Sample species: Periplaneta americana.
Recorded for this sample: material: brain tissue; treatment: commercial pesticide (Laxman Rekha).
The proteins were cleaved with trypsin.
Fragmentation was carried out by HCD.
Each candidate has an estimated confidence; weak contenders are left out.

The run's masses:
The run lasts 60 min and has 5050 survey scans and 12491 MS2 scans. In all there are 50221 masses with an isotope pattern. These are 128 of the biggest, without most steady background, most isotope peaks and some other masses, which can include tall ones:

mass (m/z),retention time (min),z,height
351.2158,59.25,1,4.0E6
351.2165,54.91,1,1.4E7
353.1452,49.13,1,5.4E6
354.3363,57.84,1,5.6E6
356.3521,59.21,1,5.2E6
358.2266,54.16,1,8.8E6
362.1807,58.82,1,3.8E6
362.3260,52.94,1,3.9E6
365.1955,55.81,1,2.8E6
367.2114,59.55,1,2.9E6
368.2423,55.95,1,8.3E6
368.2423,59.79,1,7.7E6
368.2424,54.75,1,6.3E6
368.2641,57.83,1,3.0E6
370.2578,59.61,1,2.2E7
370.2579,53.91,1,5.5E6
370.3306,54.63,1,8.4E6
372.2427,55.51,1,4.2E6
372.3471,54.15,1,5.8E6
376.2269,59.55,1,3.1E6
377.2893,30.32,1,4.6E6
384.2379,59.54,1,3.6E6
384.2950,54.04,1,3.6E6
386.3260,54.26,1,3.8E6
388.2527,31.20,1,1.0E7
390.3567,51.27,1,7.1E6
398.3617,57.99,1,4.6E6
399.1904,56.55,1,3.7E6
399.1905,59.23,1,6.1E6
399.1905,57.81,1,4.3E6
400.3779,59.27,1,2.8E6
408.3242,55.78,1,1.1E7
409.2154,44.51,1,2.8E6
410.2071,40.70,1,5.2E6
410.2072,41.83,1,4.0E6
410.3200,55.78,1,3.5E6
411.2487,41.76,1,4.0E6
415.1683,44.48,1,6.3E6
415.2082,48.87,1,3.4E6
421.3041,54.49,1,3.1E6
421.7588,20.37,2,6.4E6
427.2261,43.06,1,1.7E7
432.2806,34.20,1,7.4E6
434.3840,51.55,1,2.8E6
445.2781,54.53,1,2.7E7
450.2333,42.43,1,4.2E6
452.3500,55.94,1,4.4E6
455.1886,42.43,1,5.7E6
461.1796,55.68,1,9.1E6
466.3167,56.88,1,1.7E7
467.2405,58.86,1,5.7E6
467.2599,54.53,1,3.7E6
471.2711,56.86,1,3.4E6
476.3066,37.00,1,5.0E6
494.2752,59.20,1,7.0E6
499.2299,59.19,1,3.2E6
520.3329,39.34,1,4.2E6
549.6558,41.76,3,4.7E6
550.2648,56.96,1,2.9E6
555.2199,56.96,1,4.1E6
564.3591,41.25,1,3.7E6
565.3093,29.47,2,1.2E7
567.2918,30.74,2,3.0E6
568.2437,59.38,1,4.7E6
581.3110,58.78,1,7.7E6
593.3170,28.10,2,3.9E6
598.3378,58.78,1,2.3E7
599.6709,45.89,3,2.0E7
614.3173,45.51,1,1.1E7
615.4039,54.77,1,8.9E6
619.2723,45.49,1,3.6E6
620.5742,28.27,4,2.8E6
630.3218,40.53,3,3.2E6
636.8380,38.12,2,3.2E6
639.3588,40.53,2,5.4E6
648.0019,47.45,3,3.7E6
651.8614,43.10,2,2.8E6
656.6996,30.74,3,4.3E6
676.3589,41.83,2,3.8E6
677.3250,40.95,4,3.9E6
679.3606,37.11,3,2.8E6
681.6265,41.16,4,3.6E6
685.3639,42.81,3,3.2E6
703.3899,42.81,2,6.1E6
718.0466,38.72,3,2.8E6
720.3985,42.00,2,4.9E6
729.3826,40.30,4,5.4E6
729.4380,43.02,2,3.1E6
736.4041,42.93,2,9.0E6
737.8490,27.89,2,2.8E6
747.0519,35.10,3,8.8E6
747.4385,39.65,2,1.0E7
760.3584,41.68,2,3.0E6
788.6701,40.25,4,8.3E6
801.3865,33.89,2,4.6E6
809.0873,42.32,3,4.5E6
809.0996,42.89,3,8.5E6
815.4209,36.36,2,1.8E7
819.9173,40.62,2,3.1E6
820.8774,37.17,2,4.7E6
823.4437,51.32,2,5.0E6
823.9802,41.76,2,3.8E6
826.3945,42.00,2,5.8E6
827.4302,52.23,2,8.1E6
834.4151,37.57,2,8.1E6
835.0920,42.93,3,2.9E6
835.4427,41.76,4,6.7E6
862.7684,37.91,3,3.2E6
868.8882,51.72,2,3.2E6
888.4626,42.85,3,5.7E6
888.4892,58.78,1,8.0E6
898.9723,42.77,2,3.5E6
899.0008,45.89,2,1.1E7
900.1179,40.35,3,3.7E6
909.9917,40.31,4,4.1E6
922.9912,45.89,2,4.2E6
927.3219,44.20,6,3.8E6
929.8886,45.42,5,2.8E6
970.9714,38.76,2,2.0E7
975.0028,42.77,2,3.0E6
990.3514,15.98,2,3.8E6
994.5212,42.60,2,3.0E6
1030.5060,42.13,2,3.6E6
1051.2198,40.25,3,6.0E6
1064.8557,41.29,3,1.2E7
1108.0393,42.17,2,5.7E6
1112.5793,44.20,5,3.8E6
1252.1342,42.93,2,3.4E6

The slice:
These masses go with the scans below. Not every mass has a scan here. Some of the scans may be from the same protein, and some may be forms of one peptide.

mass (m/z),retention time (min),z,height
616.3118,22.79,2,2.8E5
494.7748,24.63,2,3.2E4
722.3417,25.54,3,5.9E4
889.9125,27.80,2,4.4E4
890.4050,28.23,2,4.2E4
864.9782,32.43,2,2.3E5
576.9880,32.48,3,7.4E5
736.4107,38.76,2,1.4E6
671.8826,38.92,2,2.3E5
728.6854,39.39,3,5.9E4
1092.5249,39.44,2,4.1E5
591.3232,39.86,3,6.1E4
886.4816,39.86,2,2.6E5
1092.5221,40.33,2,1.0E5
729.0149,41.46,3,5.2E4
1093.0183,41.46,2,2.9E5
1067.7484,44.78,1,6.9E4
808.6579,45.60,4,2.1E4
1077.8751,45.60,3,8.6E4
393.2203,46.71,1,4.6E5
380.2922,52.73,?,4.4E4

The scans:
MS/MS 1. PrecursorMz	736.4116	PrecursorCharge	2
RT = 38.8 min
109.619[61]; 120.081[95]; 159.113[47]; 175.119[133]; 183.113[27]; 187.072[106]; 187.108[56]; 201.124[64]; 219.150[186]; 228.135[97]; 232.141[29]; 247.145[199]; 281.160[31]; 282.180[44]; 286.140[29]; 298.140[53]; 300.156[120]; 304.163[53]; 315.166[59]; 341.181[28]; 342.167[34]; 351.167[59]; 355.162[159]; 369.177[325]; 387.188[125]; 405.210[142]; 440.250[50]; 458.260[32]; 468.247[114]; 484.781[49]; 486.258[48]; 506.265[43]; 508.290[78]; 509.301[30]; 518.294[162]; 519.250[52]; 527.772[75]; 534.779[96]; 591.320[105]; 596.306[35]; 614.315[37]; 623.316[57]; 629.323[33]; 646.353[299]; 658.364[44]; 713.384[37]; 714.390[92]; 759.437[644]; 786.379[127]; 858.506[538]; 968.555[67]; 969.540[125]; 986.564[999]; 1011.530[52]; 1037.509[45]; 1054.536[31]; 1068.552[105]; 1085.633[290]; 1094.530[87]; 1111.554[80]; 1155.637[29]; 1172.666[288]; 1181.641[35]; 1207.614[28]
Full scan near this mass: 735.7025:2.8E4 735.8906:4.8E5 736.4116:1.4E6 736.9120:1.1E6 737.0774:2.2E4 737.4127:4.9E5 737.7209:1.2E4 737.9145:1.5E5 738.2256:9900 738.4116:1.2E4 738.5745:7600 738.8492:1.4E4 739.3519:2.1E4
Ion assignments:
- 175.119: y1 +R
- 304.163: y2 +E
- 405.210: y3 +T
- 518.294: y4 +L
- 646.353: y5 +Q
- 759.437: y6 +I
- 858.506: y7 +V
- 986.564: y8 +Q
- 1085.633: y9 +V
- 1172.666: y10 +S
- 187.072: b2 +AD
- 300.156: b3 +L
- 387.188: b4 +S
- 486.258: b5 +V
- 614.315: b6 +Q
- 713.384: b7 +V
- 629.323: y5-NH3
- 968.555: y8-H2O
- 969.540: y8-NH3
- 484.781: y8-H2O^2
- 1155.637: y10-NH3
- 369.177: b4-H2O
- 468.247: b5-H2O
- 596.306: b6-H2O
- 458.260: a5
- 159.113: int. SV-CO
- 183.113: int. LS-H2O
- 187.108: int. SV
- 201.124: int. LS
- 228.135: int. VQ
- 315.166: int. SVQ
First choice: ADLSVQVIQLTER, 0.99
Protein: Paramyosin (A0A2P0XJ16)

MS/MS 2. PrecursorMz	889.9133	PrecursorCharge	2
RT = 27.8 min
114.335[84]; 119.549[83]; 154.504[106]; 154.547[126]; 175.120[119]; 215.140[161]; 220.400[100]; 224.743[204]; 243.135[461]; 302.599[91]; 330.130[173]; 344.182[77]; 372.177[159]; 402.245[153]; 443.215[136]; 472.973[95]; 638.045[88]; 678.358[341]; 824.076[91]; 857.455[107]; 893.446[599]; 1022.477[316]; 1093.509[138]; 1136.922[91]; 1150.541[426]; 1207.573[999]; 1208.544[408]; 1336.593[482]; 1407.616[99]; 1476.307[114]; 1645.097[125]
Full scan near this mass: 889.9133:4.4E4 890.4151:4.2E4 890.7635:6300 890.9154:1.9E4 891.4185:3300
Ion assignments:
- 175.120: y1 +R
- 402.245: y3 +IN
- 678.358: y5 +FE
- 893.446: y7 +SQ
- 1022.477: y8 +E
- 1093.509: y9 +A
- 1150.541: y10 +G
- 1207.573: y11 +G
- 1336.593: y12 +E
- 243.135: b2 +LE
- 372.177: b3 +E
- 443.215: b4 +A
- 215.140: a2
- 344.182: a3
- 330.130: int. EEA
First choice: LEEAEGGAESQFEINR, 0.99
Protein: Paramyosin (A0A2P0XJ16)

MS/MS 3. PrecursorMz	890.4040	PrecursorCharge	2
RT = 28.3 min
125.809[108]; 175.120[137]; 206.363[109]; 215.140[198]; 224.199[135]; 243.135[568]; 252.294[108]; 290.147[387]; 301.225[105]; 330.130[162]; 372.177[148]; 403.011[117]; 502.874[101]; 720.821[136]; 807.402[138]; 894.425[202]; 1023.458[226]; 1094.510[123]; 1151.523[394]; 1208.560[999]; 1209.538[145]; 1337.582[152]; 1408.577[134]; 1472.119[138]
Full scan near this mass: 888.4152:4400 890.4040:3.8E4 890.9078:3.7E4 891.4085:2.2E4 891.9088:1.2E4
Against scan 2, this peptide measures about 0.98 Da heavier. Recurring here: that scan's b2, b3 and y1. Shifted by that mass: that scan's y7 to 894.425, y8 to 1023.458, y9 to 1094.510, y10 to 1151.523, y11 to 1208.560.
Ion assignments:
- 175.120: y1 +R
- 290.147: y2 +N(+0.98)
- 807.402: y6
- 894.425: y7 +S
- 1023.458: y8 +E
- 1094.510: y9 +A
- 1151.523: y10 +G
- 1208.560: y11 +G
- 1337.582: y12 +E
- 243.135: b2 +LE
- 372.177: b3 +E
- 215.140: a2
- 330.130: int. EEA
First choice: LEEAEGGAESQFEIN(+0.98)R, 0.95
Protein: Paramyosin (A0A2P0XJ16)

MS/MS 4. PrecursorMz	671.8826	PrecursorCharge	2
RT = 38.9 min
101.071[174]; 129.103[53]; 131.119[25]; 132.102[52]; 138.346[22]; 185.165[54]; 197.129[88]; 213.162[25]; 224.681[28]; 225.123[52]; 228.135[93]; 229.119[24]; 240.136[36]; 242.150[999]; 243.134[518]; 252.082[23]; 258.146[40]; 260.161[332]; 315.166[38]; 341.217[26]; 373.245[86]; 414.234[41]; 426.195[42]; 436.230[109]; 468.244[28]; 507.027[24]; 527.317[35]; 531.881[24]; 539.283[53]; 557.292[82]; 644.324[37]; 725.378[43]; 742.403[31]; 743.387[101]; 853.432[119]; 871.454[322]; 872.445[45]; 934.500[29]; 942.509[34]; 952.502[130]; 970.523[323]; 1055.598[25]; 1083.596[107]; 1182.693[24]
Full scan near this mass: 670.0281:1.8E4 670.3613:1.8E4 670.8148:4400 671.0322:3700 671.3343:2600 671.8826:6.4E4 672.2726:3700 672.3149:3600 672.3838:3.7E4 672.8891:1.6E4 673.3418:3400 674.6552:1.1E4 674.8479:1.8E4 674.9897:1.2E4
Ion assignments:
- 132.102: y1 +L
- 260.161: y2 +Q
- 373.245: y3 +I
- 258.146: b2 +EK
- 557.292: b5 +ADL
- 644.324: b6 +S
- 743.387: b7 +V
- 871.454: b8 +Q
- 436.230: b8^2
- 970.523: b9 +V
- 1083.596: b10 +I
- 242.150: y2-H2O
- 243.134: y2-NH3
- 240.136: b2-H2O
- 426.195: b4-H2O
- 539.283: b5-H2O
- 725.378: b7-H2O
- 853.432: b8-H2O
- 952.502: b9-H2O
- 185.165: int. VI-CO
- 213.162: int. VI
- 228.135: int. VQ
- 229.119: int. DL
- 315.166: int. KAD
- 341.217: int. QVI
- 414.234: int. SVQV
- 101.071: Imm-Q
First choice: EKADLSVQVIQL, 0.99
Protein: Paramyosin (A0A2P0XJ16)

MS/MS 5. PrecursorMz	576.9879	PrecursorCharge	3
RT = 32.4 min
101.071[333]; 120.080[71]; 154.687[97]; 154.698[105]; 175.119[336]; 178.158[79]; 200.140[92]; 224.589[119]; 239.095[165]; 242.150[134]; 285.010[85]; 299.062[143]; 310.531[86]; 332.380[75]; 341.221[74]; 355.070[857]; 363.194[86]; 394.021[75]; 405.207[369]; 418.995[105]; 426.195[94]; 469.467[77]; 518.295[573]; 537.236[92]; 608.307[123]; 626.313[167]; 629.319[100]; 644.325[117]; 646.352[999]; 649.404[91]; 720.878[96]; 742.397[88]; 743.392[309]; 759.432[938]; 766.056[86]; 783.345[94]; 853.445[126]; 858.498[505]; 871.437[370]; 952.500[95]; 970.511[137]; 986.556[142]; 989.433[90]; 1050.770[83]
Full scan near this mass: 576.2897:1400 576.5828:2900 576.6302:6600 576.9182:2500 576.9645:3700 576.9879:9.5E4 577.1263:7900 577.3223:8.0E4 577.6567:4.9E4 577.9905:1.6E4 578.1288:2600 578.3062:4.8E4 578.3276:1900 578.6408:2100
Against scan 1, the neutral mass is about 257.13 Da heavier. The peaks in common include that scan's y1, y3, y4, y5, y6, y7 and y8. Moved by the same mass: scan 1's b4 to 644.325 (b6 here), b5 to 743.392 (b7 here), b6 to 871.437 (b8 here), b7 to 970.511 (b9 here).
Ion assignments:
- 175.119: y1 +R
- 405.207: y3 +TE
- 518.295: y4 +L
- 646.352: y5 +Q
- 759.432: y6 +I
- 858.498: y7 +V
- 986.556: y8 +Q
- 644.325: b6
- 743.392: b7 +V
- 871.437: b8 +Q
- 970.511: b9 +V
- 629.319: y5-NH3
- 742.397: y6-NH3
- 426.195: b4-H2O
- 626.313: b6-H2O
- 363.194: b7-H2O^2
- 853.445: b8-H2O
- 952.500: b9-H2O
- 200.140: int. KA
- 242.150: int. IQ
- 101.071: Imm-Q
First choice: EKADLSVQVIQLTER, 0.99
Protein: Paramyosin (A0A2P0XJ16)

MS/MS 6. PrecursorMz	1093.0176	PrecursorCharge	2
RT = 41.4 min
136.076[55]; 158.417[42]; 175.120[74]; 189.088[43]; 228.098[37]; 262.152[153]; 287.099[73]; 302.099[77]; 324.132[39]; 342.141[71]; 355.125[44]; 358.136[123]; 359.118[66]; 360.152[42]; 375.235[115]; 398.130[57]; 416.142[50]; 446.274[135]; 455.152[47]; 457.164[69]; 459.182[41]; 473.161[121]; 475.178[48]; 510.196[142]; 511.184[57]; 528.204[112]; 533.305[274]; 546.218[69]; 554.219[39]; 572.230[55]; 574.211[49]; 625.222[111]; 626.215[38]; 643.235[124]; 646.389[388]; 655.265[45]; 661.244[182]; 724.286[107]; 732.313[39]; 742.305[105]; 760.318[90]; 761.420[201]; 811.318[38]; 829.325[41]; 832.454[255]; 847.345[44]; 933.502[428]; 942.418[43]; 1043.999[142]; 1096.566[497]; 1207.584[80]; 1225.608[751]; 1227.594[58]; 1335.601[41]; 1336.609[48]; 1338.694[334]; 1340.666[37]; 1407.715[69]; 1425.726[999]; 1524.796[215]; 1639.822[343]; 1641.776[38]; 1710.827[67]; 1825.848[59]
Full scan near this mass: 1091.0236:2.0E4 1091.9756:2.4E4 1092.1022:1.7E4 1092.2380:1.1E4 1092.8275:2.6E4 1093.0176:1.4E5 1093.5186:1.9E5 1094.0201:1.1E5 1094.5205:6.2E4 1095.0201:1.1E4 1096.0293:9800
Ion assignments:
- 175.120: y1 +R
- 262.152: y2 +S
- 375.235: y3 +L
- 446.274: y4 +A
- 533.305: y5 +S
- 646.389: y6 +L
- 761.420: y7 +D
- 832.454: y8 +A
- 933.502: y9 +T
- 1096.566: y10 +Y
- 1225.608: y11 +E
- 1338.694: y12 +I
- 1425.726: y13 +S
- 1524.796: y14 +V
- 1639.822: y15 +D
- 189.088: b2 +ST
- 360.152: b5 +GGG
- 475.178: b6 +N(+0.98)
- 546.218: b7 +A
- 661.244: b8 +D
- 760.318: b9 +V
- 847.345: b10 +S
- 1407.715: y13-H2O
- 228.098: b3-H2O
- 342.141: b5-H2O
- 457.164: b6-H2O
- 528.204: b7-H2O
- 643.235: b8-H2O
- 742.305: b9-H2O
- 942.418: b11-H2O
- 732.313: a9
- 287.099: int. GGGN(+0.98)
- 302.099: int. N(+0.98)AD
- 359.118: int. GN(+0.98)AD
- 136.076: Imm-Y
First choice: STGGGN(+0.98)ADVSIEYTADLSALSR, 0.99
Protein: Paramyosin (A0A2P0XJ16)

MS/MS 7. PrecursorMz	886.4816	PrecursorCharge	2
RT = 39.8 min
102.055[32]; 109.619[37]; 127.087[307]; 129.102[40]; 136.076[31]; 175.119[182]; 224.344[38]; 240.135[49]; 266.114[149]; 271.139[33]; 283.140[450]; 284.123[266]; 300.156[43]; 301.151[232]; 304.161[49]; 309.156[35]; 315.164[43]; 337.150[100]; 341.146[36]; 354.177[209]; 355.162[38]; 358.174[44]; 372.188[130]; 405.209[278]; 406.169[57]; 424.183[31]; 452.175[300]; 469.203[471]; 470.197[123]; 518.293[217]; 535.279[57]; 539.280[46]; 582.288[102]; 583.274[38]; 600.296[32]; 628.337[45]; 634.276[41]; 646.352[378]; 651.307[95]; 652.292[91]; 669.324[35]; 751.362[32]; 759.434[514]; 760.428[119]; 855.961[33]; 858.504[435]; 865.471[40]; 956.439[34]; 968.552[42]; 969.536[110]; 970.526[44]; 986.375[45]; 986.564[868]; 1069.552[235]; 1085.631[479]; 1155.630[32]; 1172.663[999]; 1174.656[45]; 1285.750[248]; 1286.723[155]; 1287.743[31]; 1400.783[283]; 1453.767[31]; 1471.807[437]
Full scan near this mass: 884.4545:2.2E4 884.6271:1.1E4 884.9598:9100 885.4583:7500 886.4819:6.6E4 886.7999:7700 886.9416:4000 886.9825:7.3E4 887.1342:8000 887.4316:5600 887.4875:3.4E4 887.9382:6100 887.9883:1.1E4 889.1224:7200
Relative to scan 5, this peptide measures about 43.01 Da heavier. Shared peaks include scan 5's y1, y3, y4, y5, y6, y7 and y8.
Ion assignments:
- 175.119: y1 +R
- 304.161: y2 +E
- 405.209: y3 +T
- 518.293: y4 +L
- 646.352: y5 +Q
- 759.434: y6 +I
- 858.504: y7 +V
- 986.564: y8 +Q
- 1085.631: y9 +V
- 1172.663: y10 +S
- 1285.750: y11 +L
- 1400.783: y12 +D
- 1471.807: y13 +A
- 301.151: b2 +EK(+43.01)
- 372.188: b3 +A
- 600.296: b5 +DL
- 628.337: y5-H2O
- 968.552: y8-H2O
- 969.536: y8-NH3
- 1155.630: y10-NH3
- 283.140: b2-H2O
- 284.123: b2-NH3
- 354.177: b3-H2O
- 355.162: b3-NH3
- 469.203: b4-H2O
- 582.288: b5-H2O
- 583.274: b5-NH3
- 669.324: b6-H2O
- 102.055: a1
- 300.156: int. ADL
- 315.164: int. SVQ
- 358.174: int. K(+43.01)AD
First choice: EK(+43.01)ADLSVQVIQLTER, 0.90
Protein: Paramyosin (A0A2P0XJ16)

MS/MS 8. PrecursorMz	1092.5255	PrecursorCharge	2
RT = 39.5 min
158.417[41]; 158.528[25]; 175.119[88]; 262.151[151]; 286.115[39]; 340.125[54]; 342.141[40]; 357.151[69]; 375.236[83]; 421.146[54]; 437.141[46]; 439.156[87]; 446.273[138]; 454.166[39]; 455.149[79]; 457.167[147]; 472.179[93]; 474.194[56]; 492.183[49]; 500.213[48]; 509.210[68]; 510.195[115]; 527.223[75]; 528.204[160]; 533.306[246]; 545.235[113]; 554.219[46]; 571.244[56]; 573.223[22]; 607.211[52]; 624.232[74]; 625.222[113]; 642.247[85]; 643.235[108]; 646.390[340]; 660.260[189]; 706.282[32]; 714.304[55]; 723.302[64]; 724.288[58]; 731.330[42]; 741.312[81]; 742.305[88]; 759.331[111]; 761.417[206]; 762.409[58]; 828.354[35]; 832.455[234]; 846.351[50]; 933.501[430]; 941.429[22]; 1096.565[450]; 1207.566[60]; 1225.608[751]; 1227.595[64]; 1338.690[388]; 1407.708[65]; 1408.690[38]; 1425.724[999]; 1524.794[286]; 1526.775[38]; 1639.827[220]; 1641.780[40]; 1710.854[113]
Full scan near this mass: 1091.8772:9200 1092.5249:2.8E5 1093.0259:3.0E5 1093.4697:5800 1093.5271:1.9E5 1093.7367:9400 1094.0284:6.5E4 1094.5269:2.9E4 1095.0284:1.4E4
Against scan 6, the neutral mass is about 0.98 Da lighter. Shared peaks include scan 6's y8, y9, y10, y11, y12, y13, y14 and y15. Shifted by that mass: that scan's b6 to 474.194, b7 to 545.235, b8 to 660.260, b9 to 759.331.
Ion assignments:
- 175.119: y1 +R
- 262.151: y2 +S
- 375.236: y3 +L
- 446.273: y4 +A
- 533.306: y5 +S
- 646.390: y6 +L
- 761.417: y7 +D
- 832.455: y8 +A
- 933.501: y9 +T
- 1096.565: y10 +Y
- 1225.608: y11 +E
- 1338.690: y12 +I
- 1425.724: y13 +S
- 1524.794: y14 +V
- 1639.827: y15 +D
- 1710.854: y16 +A
- 474.194: b6
- 545.235: b7 +A
- 660.260: b8 +D
- 759.331: b9 +V
- 1407.708: y13-H2O
- 1408.690: y13-NH3
- 342.141: b5-H2O
- 457.167: b6-NH3
- 527.223: b7-H2O
- 528.204: b7-NH3
- 642.247: b8-H2O
- 643.235: b8-NH3
- 741.312: b9-H2O
- 742.305: b9-NH3
- 828.354: b10-H2O
- 941.429: b11-H2O
- 731.330: a9
- 286.115: int. GGGN
First choice: STGGGNADVSIEYTADLSALSR, 0.99
Protein: Paramyosin (A0A2P0XJ16)

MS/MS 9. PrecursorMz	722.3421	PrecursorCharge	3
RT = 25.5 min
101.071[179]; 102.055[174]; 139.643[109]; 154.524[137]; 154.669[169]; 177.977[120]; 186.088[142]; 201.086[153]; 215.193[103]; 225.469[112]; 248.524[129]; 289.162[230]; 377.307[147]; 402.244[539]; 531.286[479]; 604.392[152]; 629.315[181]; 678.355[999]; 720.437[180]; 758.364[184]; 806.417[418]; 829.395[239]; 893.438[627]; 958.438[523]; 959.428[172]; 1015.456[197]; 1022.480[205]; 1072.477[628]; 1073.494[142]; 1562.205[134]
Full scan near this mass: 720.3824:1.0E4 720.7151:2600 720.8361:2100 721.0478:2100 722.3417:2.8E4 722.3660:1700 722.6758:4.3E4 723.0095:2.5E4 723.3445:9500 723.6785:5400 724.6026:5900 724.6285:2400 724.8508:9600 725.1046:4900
Against scan 2, this peptide measures about 386.19 Da heavier. The peaks in common include scan 2's y3, y5, y7 and y8. Moved by the same mass: that scan's b2 to 629.315 (b5 here), b3 to 758.364 (b6 here), b4 to 829.395 (b7 here).
Ion assignments:
- 289.162: y2 +NR
- 402.244: y3 +I
- 531.286: y4 +E
- 678.355: y5 +F
- 806.417: y6 +Q
- 893.438: y7 +S
- 1022.480: y8 +E
- 629.315: b5
- 758.364: b6 +E
- 829.395: b7 +A
- 958.438: b8 +E
- 1015.456: b9 +G
- 1072.477: b10 +G
- 959.428: y17-NH3^2
- 201.086: int. EA
- 101.071: Imm-Q
- 102.055: Imm-E
First choice: TERLEEAEGGAESQFEINR, 0.99
Protein: Paramyosin (A0A2P0XJ16)

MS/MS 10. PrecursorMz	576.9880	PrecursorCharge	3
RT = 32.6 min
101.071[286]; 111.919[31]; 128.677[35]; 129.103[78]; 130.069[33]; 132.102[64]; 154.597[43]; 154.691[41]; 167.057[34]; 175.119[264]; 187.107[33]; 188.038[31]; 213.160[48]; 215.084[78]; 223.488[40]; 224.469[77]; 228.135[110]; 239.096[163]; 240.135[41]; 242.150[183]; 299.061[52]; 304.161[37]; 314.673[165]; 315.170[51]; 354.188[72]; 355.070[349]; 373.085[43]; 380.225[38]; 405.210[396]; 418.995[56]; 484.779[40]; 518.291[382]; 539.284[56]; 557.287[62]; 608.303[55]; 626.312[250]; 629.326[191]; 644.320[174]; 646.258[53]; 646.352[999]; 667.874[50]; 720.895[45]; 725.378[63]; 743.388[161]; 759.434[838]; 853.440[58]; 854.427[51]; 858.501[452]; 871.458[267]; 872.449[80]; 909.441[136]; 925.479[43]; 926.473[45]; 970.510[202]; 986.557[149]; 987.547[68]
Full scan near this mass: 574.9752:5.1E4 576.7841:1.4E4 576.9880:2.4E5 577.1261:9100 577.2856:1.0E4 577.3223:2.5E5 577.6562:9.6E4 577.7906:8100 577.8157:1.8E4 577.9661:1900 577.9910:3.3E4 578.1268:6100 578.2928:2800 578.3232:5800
The same precursor as scan 5 and at about the same time. Recurring here: scan 5's b9, y1, y3, y4, y5, y6, y7 and y8.
Ion assignments:
- 175.119: y1 +R
- 304.161: y2 +E
- 405.210: y3 +T
- 518.291: y4 +L
- 646.352: y5 +Q
- 759.434: y6 +I
- 380.225: y6^2
- 858.501: y7 +V
- 986.557: y8 +Q
- 557.287: b5
- 644.320: b6 +S
- 743.388: b7 +V
- 871.458: b8 +Q
- 970.510: b9 +V
- 629.326: y5-NH3
- 314.673: y5-H2O^2
- 315.170: y5-NH3^2
- 484.779: y8-H2O^2
- 240.135: b2-H2O
- 539.284: b5-H2O
- 626.312: b6-H2O
- 725.378: b7-H2O
- 853.440: b8-H2O
- 854.427: b8-NH3
- 187.107: int. SV
- 213.160: int. VI
- 228.135: int. VQ
- 242.150: int. IQ
- 101.071: Imm-Q
First choice: EKADLSVQVIQLTER, 0.99
Protein: Paramyosin (A0A2P0XJ16)

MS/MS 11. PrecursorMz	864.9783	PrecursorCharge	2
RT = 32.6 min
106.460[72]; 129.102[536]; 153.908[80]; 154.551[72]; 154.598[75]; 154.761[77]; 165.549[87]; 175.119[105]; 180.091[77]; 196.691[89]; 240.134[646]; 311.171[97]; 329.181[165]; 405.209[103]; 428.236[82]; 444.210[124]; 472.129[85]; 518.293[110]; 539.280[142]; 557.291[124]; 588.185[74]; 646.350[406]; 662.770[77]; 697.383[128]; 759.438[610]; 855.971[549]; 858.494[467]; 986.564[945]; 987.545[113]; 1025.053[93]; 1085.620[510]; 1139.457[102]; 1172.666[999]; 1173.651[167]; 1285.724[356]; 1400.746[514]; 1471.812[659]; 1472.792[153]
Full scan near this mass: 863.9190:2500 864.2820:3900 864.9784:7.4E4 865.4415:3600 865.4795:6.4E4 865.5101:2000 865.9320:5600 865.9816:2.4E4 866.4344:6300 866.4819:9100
The same neutral mass as scan 10, in a different charge state and at about the same time. Shared peaks include scan 10's b5, y1, y3, y4, y5, y6, y7 and y8.
Ion assignments:
- 175.119: y1 +R
- 405.209: y3 +TE
- 518.293: y4 +L
- 646.350: y5 +Q
- 759.438: y6 +I
- 858.494: y7 +V
- 986.564: y8 +Q
- 1085.620: y9 +V
- 1172.666: y10 +S
- 1471.812: y13 +ADL
- 329.181: b3 +EKA
- 444.210: b4 +D
- 557.291: b5 +L
- 240.134: b2-H2O
- 311.171: b3-H2O
- 539.280: b5-H2O
- 855.971: p-H2O^2
First choice: EKADLSVQVIQLTER, 0.99
Protein: Paramyosin (A0A2P0XJ16)

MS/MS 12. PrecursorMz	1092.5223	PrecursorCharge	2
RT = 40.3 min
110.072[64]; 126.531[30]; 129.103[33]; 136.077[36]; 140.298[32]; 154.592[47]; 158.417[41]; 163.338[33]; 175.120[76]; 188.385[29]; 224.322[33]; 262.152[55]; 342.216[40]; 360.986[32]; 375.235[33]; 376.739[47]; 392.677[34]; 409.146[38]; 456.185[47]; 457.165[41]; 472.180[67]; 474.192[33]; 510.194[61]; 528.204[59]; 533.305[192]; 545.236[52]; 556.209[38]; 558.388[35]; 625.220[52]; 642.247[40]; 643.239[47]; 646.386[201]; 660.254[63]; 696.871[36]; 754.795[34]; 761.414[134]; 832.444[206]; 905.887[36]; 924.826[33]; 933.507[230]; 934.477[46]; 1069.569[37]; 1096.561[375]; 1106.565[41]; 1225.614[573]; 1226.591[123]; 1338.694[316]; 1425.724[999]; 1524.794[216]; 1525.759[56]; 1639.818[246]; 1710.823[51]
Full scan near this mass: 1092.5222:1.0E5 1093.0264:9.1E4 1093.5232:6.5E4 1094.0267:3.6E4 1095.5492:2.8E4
The same precursor as scan 8. The peaks in common include that scan's y9, y10, y11, y12, y13, y14, y15 and y16.
Ion assignments:
- 175.120: y1 +R
- 262.152: y2 +S
- 375.235: y3 +L
- 533.305: y5 +SA
- 646.386: y6 +L
- 761.414: y7 +D
- 832.444: y8 +A
- 933.507: y9 +T
- 1096.561: y10 +Y
- 1225.614: y11 +E
- 1338.694: y12 +I
- 1425.724: y13 +S
- 1524.794: y14 +V
- 1639.818: y15 +D
- 1710.823: y16 +A
- 474.192: b6
- 545.236: b7 +A
- 660.254: b8 +D
- 456.185: b6-H2O
- 457.165: b6-NH3
- 528.204: b7-NH3
- 642.247: b8-H2O
- 643.239: b8-NH3
- 136.077: Imm-Y
First choice: STGGGNADVSIEYTADLSALSR, 0.99
Protein: Paramyosin (A0A2P0XJ16)

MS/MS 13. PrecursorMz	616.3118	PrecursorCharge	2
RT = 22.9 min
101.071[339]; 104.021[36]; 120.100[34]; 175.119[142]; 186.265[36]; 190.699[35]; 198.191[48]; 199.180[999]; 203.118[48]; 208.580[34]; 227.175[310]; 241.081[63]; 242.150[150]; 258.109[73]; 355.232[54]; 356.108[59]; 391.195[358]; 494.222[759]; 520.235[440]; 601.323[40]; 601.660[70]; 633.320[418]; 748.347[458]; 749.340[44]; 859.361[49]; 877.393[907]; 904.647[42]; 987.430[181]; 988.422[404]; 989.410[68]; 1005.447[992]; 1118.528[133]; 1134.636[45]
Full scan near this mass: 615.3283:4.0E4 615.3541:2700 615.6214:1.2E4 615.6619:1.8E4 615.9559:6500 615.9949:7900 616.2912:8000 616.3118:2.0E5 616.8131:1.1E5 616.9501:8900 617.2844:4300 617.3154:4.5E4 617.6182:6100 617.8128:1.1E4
Ion assignments:
- 175.119: y1 +R
- 391.195: y3 +SE
- 520.235: y4 +E
- 633.320: y5 +L
- 748.347: y6 +D
- 877.393: y7 +E
- 1005.447: y8 +Q
- 1118.528: y9 +L
- 227.175: b2 +LL
- 355.232: b3 +Q
- 987.430: y8-H2O
- 988.422: y8-NH3
- 494.222: y8-H2O^2
- 199.180: a2
- 242.150: int. LQ
- 258.109: int. QE
- 101.071: Imm-Q
First choice: LLQEDLESER, 0.99
Protein: Paramyosin (A0A2P0XJ16)

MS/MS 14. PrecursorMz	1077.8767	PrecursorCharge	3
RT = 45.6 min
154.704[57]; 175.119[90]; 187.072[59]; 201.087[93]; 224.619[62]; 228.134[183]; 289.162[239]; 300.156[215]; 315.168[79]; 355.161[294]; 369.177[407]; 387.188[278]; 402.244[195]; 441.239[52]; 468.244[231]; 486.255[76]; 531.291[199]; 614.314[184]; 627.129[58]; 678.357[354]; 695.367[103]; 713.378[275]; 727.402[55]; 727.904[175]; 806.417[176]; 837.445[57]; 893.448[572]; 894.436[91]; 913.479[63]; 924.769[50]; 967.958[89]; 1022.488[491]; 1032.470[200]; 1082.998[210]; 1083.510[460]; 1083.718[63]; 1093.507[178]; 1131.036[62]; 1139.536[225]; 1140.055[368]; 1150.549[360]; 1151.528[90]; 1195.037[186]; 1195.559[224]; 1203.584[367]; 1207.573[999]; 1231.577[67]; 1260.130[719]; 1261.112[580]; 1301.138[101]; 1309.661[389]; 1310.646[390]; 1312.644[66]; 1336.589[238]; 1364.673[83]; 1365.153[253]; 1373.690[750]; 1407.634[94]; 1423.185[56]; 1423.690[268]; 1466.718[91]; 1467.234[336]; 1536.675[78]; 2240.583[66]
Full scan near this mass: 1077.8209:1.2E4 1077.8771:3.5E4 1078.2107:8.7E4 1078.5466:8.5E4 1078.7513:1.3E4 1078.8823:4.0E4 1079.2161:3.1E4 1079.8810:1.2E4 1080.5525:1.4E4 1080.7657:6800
Against scan 9, this peptide measures about 1066.60 Da heavier. Recurring here: that scan's y2, y3, y4, y5, y6, y7 and y8.
Ion assignments:
- 175.119: y1 +R
- 289.162: y2 +N
- 402.244: y3 +I
- 531.291: y4 +E
- 678.357: y5 +F
- 806.417: y6 +Q
- 893.448: y7 +S
- 1022.488: y8 +E
- 1093.507: y9 +A
- 1150.549: y10 +G
- 1207.573: y11 +G
- 1336.589: y12 +E
- 1407.634: y13 +A
- 1536.675: y14 +E
- 967.958: y17^2 +RLE
- 1032.470: y18^2 +E
- 1082.998: y19^2 +T
- 1139.536: y20^2 +L
- 1203.584: y21^2 +Q
- 1260.130: y22^2 +I
- 1309.661: y23^2 +V
- 1373.690: y24^2 +Q
- 1466.718: y26^2 +SV
- 187.072: b2 +AD
- 300.156: b3 +L
- 387.188: b4 +S
- 486.255: b5 +V
- 614.314: b6 +Q
- 713.378: b7 +V
- 727.402: b13^2
- 1131.036: y20-NH3^2
- 1301.138: y23-NH3^2
- 1364.673: y24-H2O^2
- 1365.153: y24-NH3^2
- 369.177: b4-H2O
- 468.244: b5-H2O
- 695.367: b7-H2O
- 201.087: int. EA
- 228.134: int. VQ
- 315.168: int. SVQ
First choice: ADLSVQVIQLTERLEEAEGGAESQFEINR, 0.99
Protein: Paramyosin (A0A2P0XJ16)

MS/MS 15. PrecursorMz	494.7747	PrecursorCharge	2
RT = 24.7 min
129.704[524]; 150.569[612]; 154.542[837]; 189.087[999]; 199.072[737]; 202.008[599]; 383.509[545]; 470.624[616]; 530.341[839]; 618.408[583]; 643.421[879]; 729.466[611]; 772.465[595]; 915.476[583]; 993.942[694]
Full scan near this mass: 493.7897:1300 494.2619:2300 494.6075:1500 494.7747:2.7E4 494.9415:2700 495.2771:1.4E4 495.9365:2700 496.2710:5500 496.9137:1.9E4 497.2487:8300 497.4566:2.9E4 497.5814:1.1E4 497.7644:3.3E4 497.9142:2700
Ion assignments:
- 530.341: y4
- 643.421: y5 +L
- 772.465: y6 +E
- 199.072: b2-H2O
- 189.087: a2
First choice: DTELAK(+43.01)LR, 0.40
Protein: Paramyosin (A0A2P0XJ16), if the peptide is right

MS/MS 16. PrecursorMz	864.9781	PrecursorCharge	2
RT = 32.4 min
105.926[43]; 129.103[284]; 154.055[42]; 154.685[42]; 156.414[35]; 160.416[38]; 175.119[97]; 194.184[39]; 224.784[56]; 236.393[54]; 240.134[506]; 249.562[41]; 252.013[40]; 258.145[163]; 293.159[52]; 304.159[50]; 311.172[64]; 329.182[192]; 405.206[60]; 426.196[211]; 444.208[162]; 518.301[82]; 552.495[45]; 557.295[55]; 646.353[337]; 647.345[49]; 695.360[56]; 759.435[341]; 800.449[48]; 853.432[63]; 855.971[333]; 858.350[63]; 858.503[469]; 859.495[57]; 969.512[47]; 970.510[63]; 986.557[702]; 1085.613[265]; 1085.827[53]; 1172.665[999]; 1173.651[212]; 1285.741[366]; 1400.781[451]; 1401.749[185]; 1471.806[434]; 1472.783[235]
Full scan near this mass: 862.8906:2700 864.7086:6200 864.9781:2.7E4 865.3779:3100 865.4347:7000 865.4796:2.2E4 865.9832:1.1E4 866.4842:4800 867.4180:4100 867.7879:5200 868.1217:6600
Same neutral mass as scan 5, at another charge and at about the same time. Shared peaks include scan 5's b9, y1, y3, y4, y5, y6, y7 and y8.
Ion assignments:
- 175.119: y1 +R
- 304.159: y2 +E
- 405.206: y3 +T
- 518.301: y4 +L
- 646.353: y5 +Q
- 759.435: y6 +I
- 858.503: y7 +V
- 986.557: y8 +Q
- 1085.613: y9 +V
- 1172.665: y10 +S
- 1285.741: y11 +L
- 1400.781: y12 +D
- 1471.806: y13 +A
- 800.449: y14^2 +K
- 258.145: b2 +EK
- 329.182: b3 +A
- 444.208: b4 +D
- 557.295: b5 +L
- 970.510: b9
- 240.134: b2-H2O
- 311.172: b3-H2O
- 426.196: b4-H2O
- 853.432: b8-H2O
- 855.971: p-H2O^2
First choice: EKADLSVQVIQLTER, 0.99
Protein: Paramyosin (A0A2P0XJ16)

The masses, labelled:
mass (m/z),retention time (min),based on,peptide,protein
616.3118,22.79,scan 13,LLQEDLESER,Paramyosin (A0A2P0XJ16)
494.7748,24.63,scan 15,DTELAK(+43.01)LR (only a guess),"Paramyosin (A0A2P0XJ16), if the peptide is right"
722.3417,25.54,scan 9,TERLEEAEGGAESQFEINR,Paramyosin (A0A2P0XJ16)
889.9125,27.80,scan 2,LEEAEGGAESQFEINR,Paramyosin (A0A2P0XJ16)
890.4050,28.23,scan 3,LEEAEGGAESQFEIN(+0.98)R,Paramyosin (A0A2P0XJ16)
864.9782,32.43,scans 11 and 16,EKADLSVQVIQLTER,Paramyosin (A0A2P0XJ16)
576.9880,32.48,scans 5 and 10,EKADLSVQVIQLTER,Paramyosin (A0A2P0XJ16)
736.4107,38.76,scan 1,ADLSVQVIQLTER,Paramyosin (A0A2P0XJ16)
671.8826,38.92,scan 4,EKADLSVQVIQL,Paramyosin (A0A2P0XJ16)
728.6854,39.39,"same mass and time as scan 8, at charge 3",STGGGNADVSIEYTADLSALSR,Paramyosin (A0A2P0XJ16)
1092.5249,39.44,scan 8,STGGGNADVSIEYTADLSALSR,Paramyosin (A0A2P0XJ16)
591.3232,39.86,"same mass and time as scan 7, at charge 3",EK(+43.01)ADLSVQVIQLTER,Paramyosin (A0A2P0XJ16)
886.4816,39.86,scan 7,EK(+43.01)ADLSVQVIQLTER,Paramyosin (A0A2P0XJ16)
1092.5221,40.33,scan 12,STGGGNADVSIEYTADLSALSR,Paramyosin (A0A2P0XJ16)
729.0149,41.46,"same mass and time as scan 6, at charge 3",STGGGN(+0.98)ADVSIEYTADLSALSR,Paramyosin (A0A2P0XJ16)
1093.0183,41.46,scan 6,STGGGN(+0.98)ADVSIEYTADLSALSR,Paramyosin (A0A2P0XJ16)
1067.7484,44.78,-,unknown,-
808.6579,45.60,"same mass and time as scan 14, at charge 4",ADLSVQVIQLTERLEEAEGGAESQFEINR,Paramyosin (A0A2P0XJ16)
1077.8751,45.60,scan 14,ADLSVQVIQLTERLEEAEGGAESQFEINR,Paramyosin (A0A2P0XJ16)
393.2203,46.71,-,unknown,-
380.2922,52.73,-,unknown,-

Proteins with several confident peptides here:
- Scans 1, 2, 3, 4, 5, 6, 7, 8, 9, 10, 11, 12, 13, 14 and 16: 8 peptides of Paramyosin (A0A2P0XJ16). These scans cover residues 16-37, 44-53 and 62-92 of its 882 residues. Scan 15 may belong here too.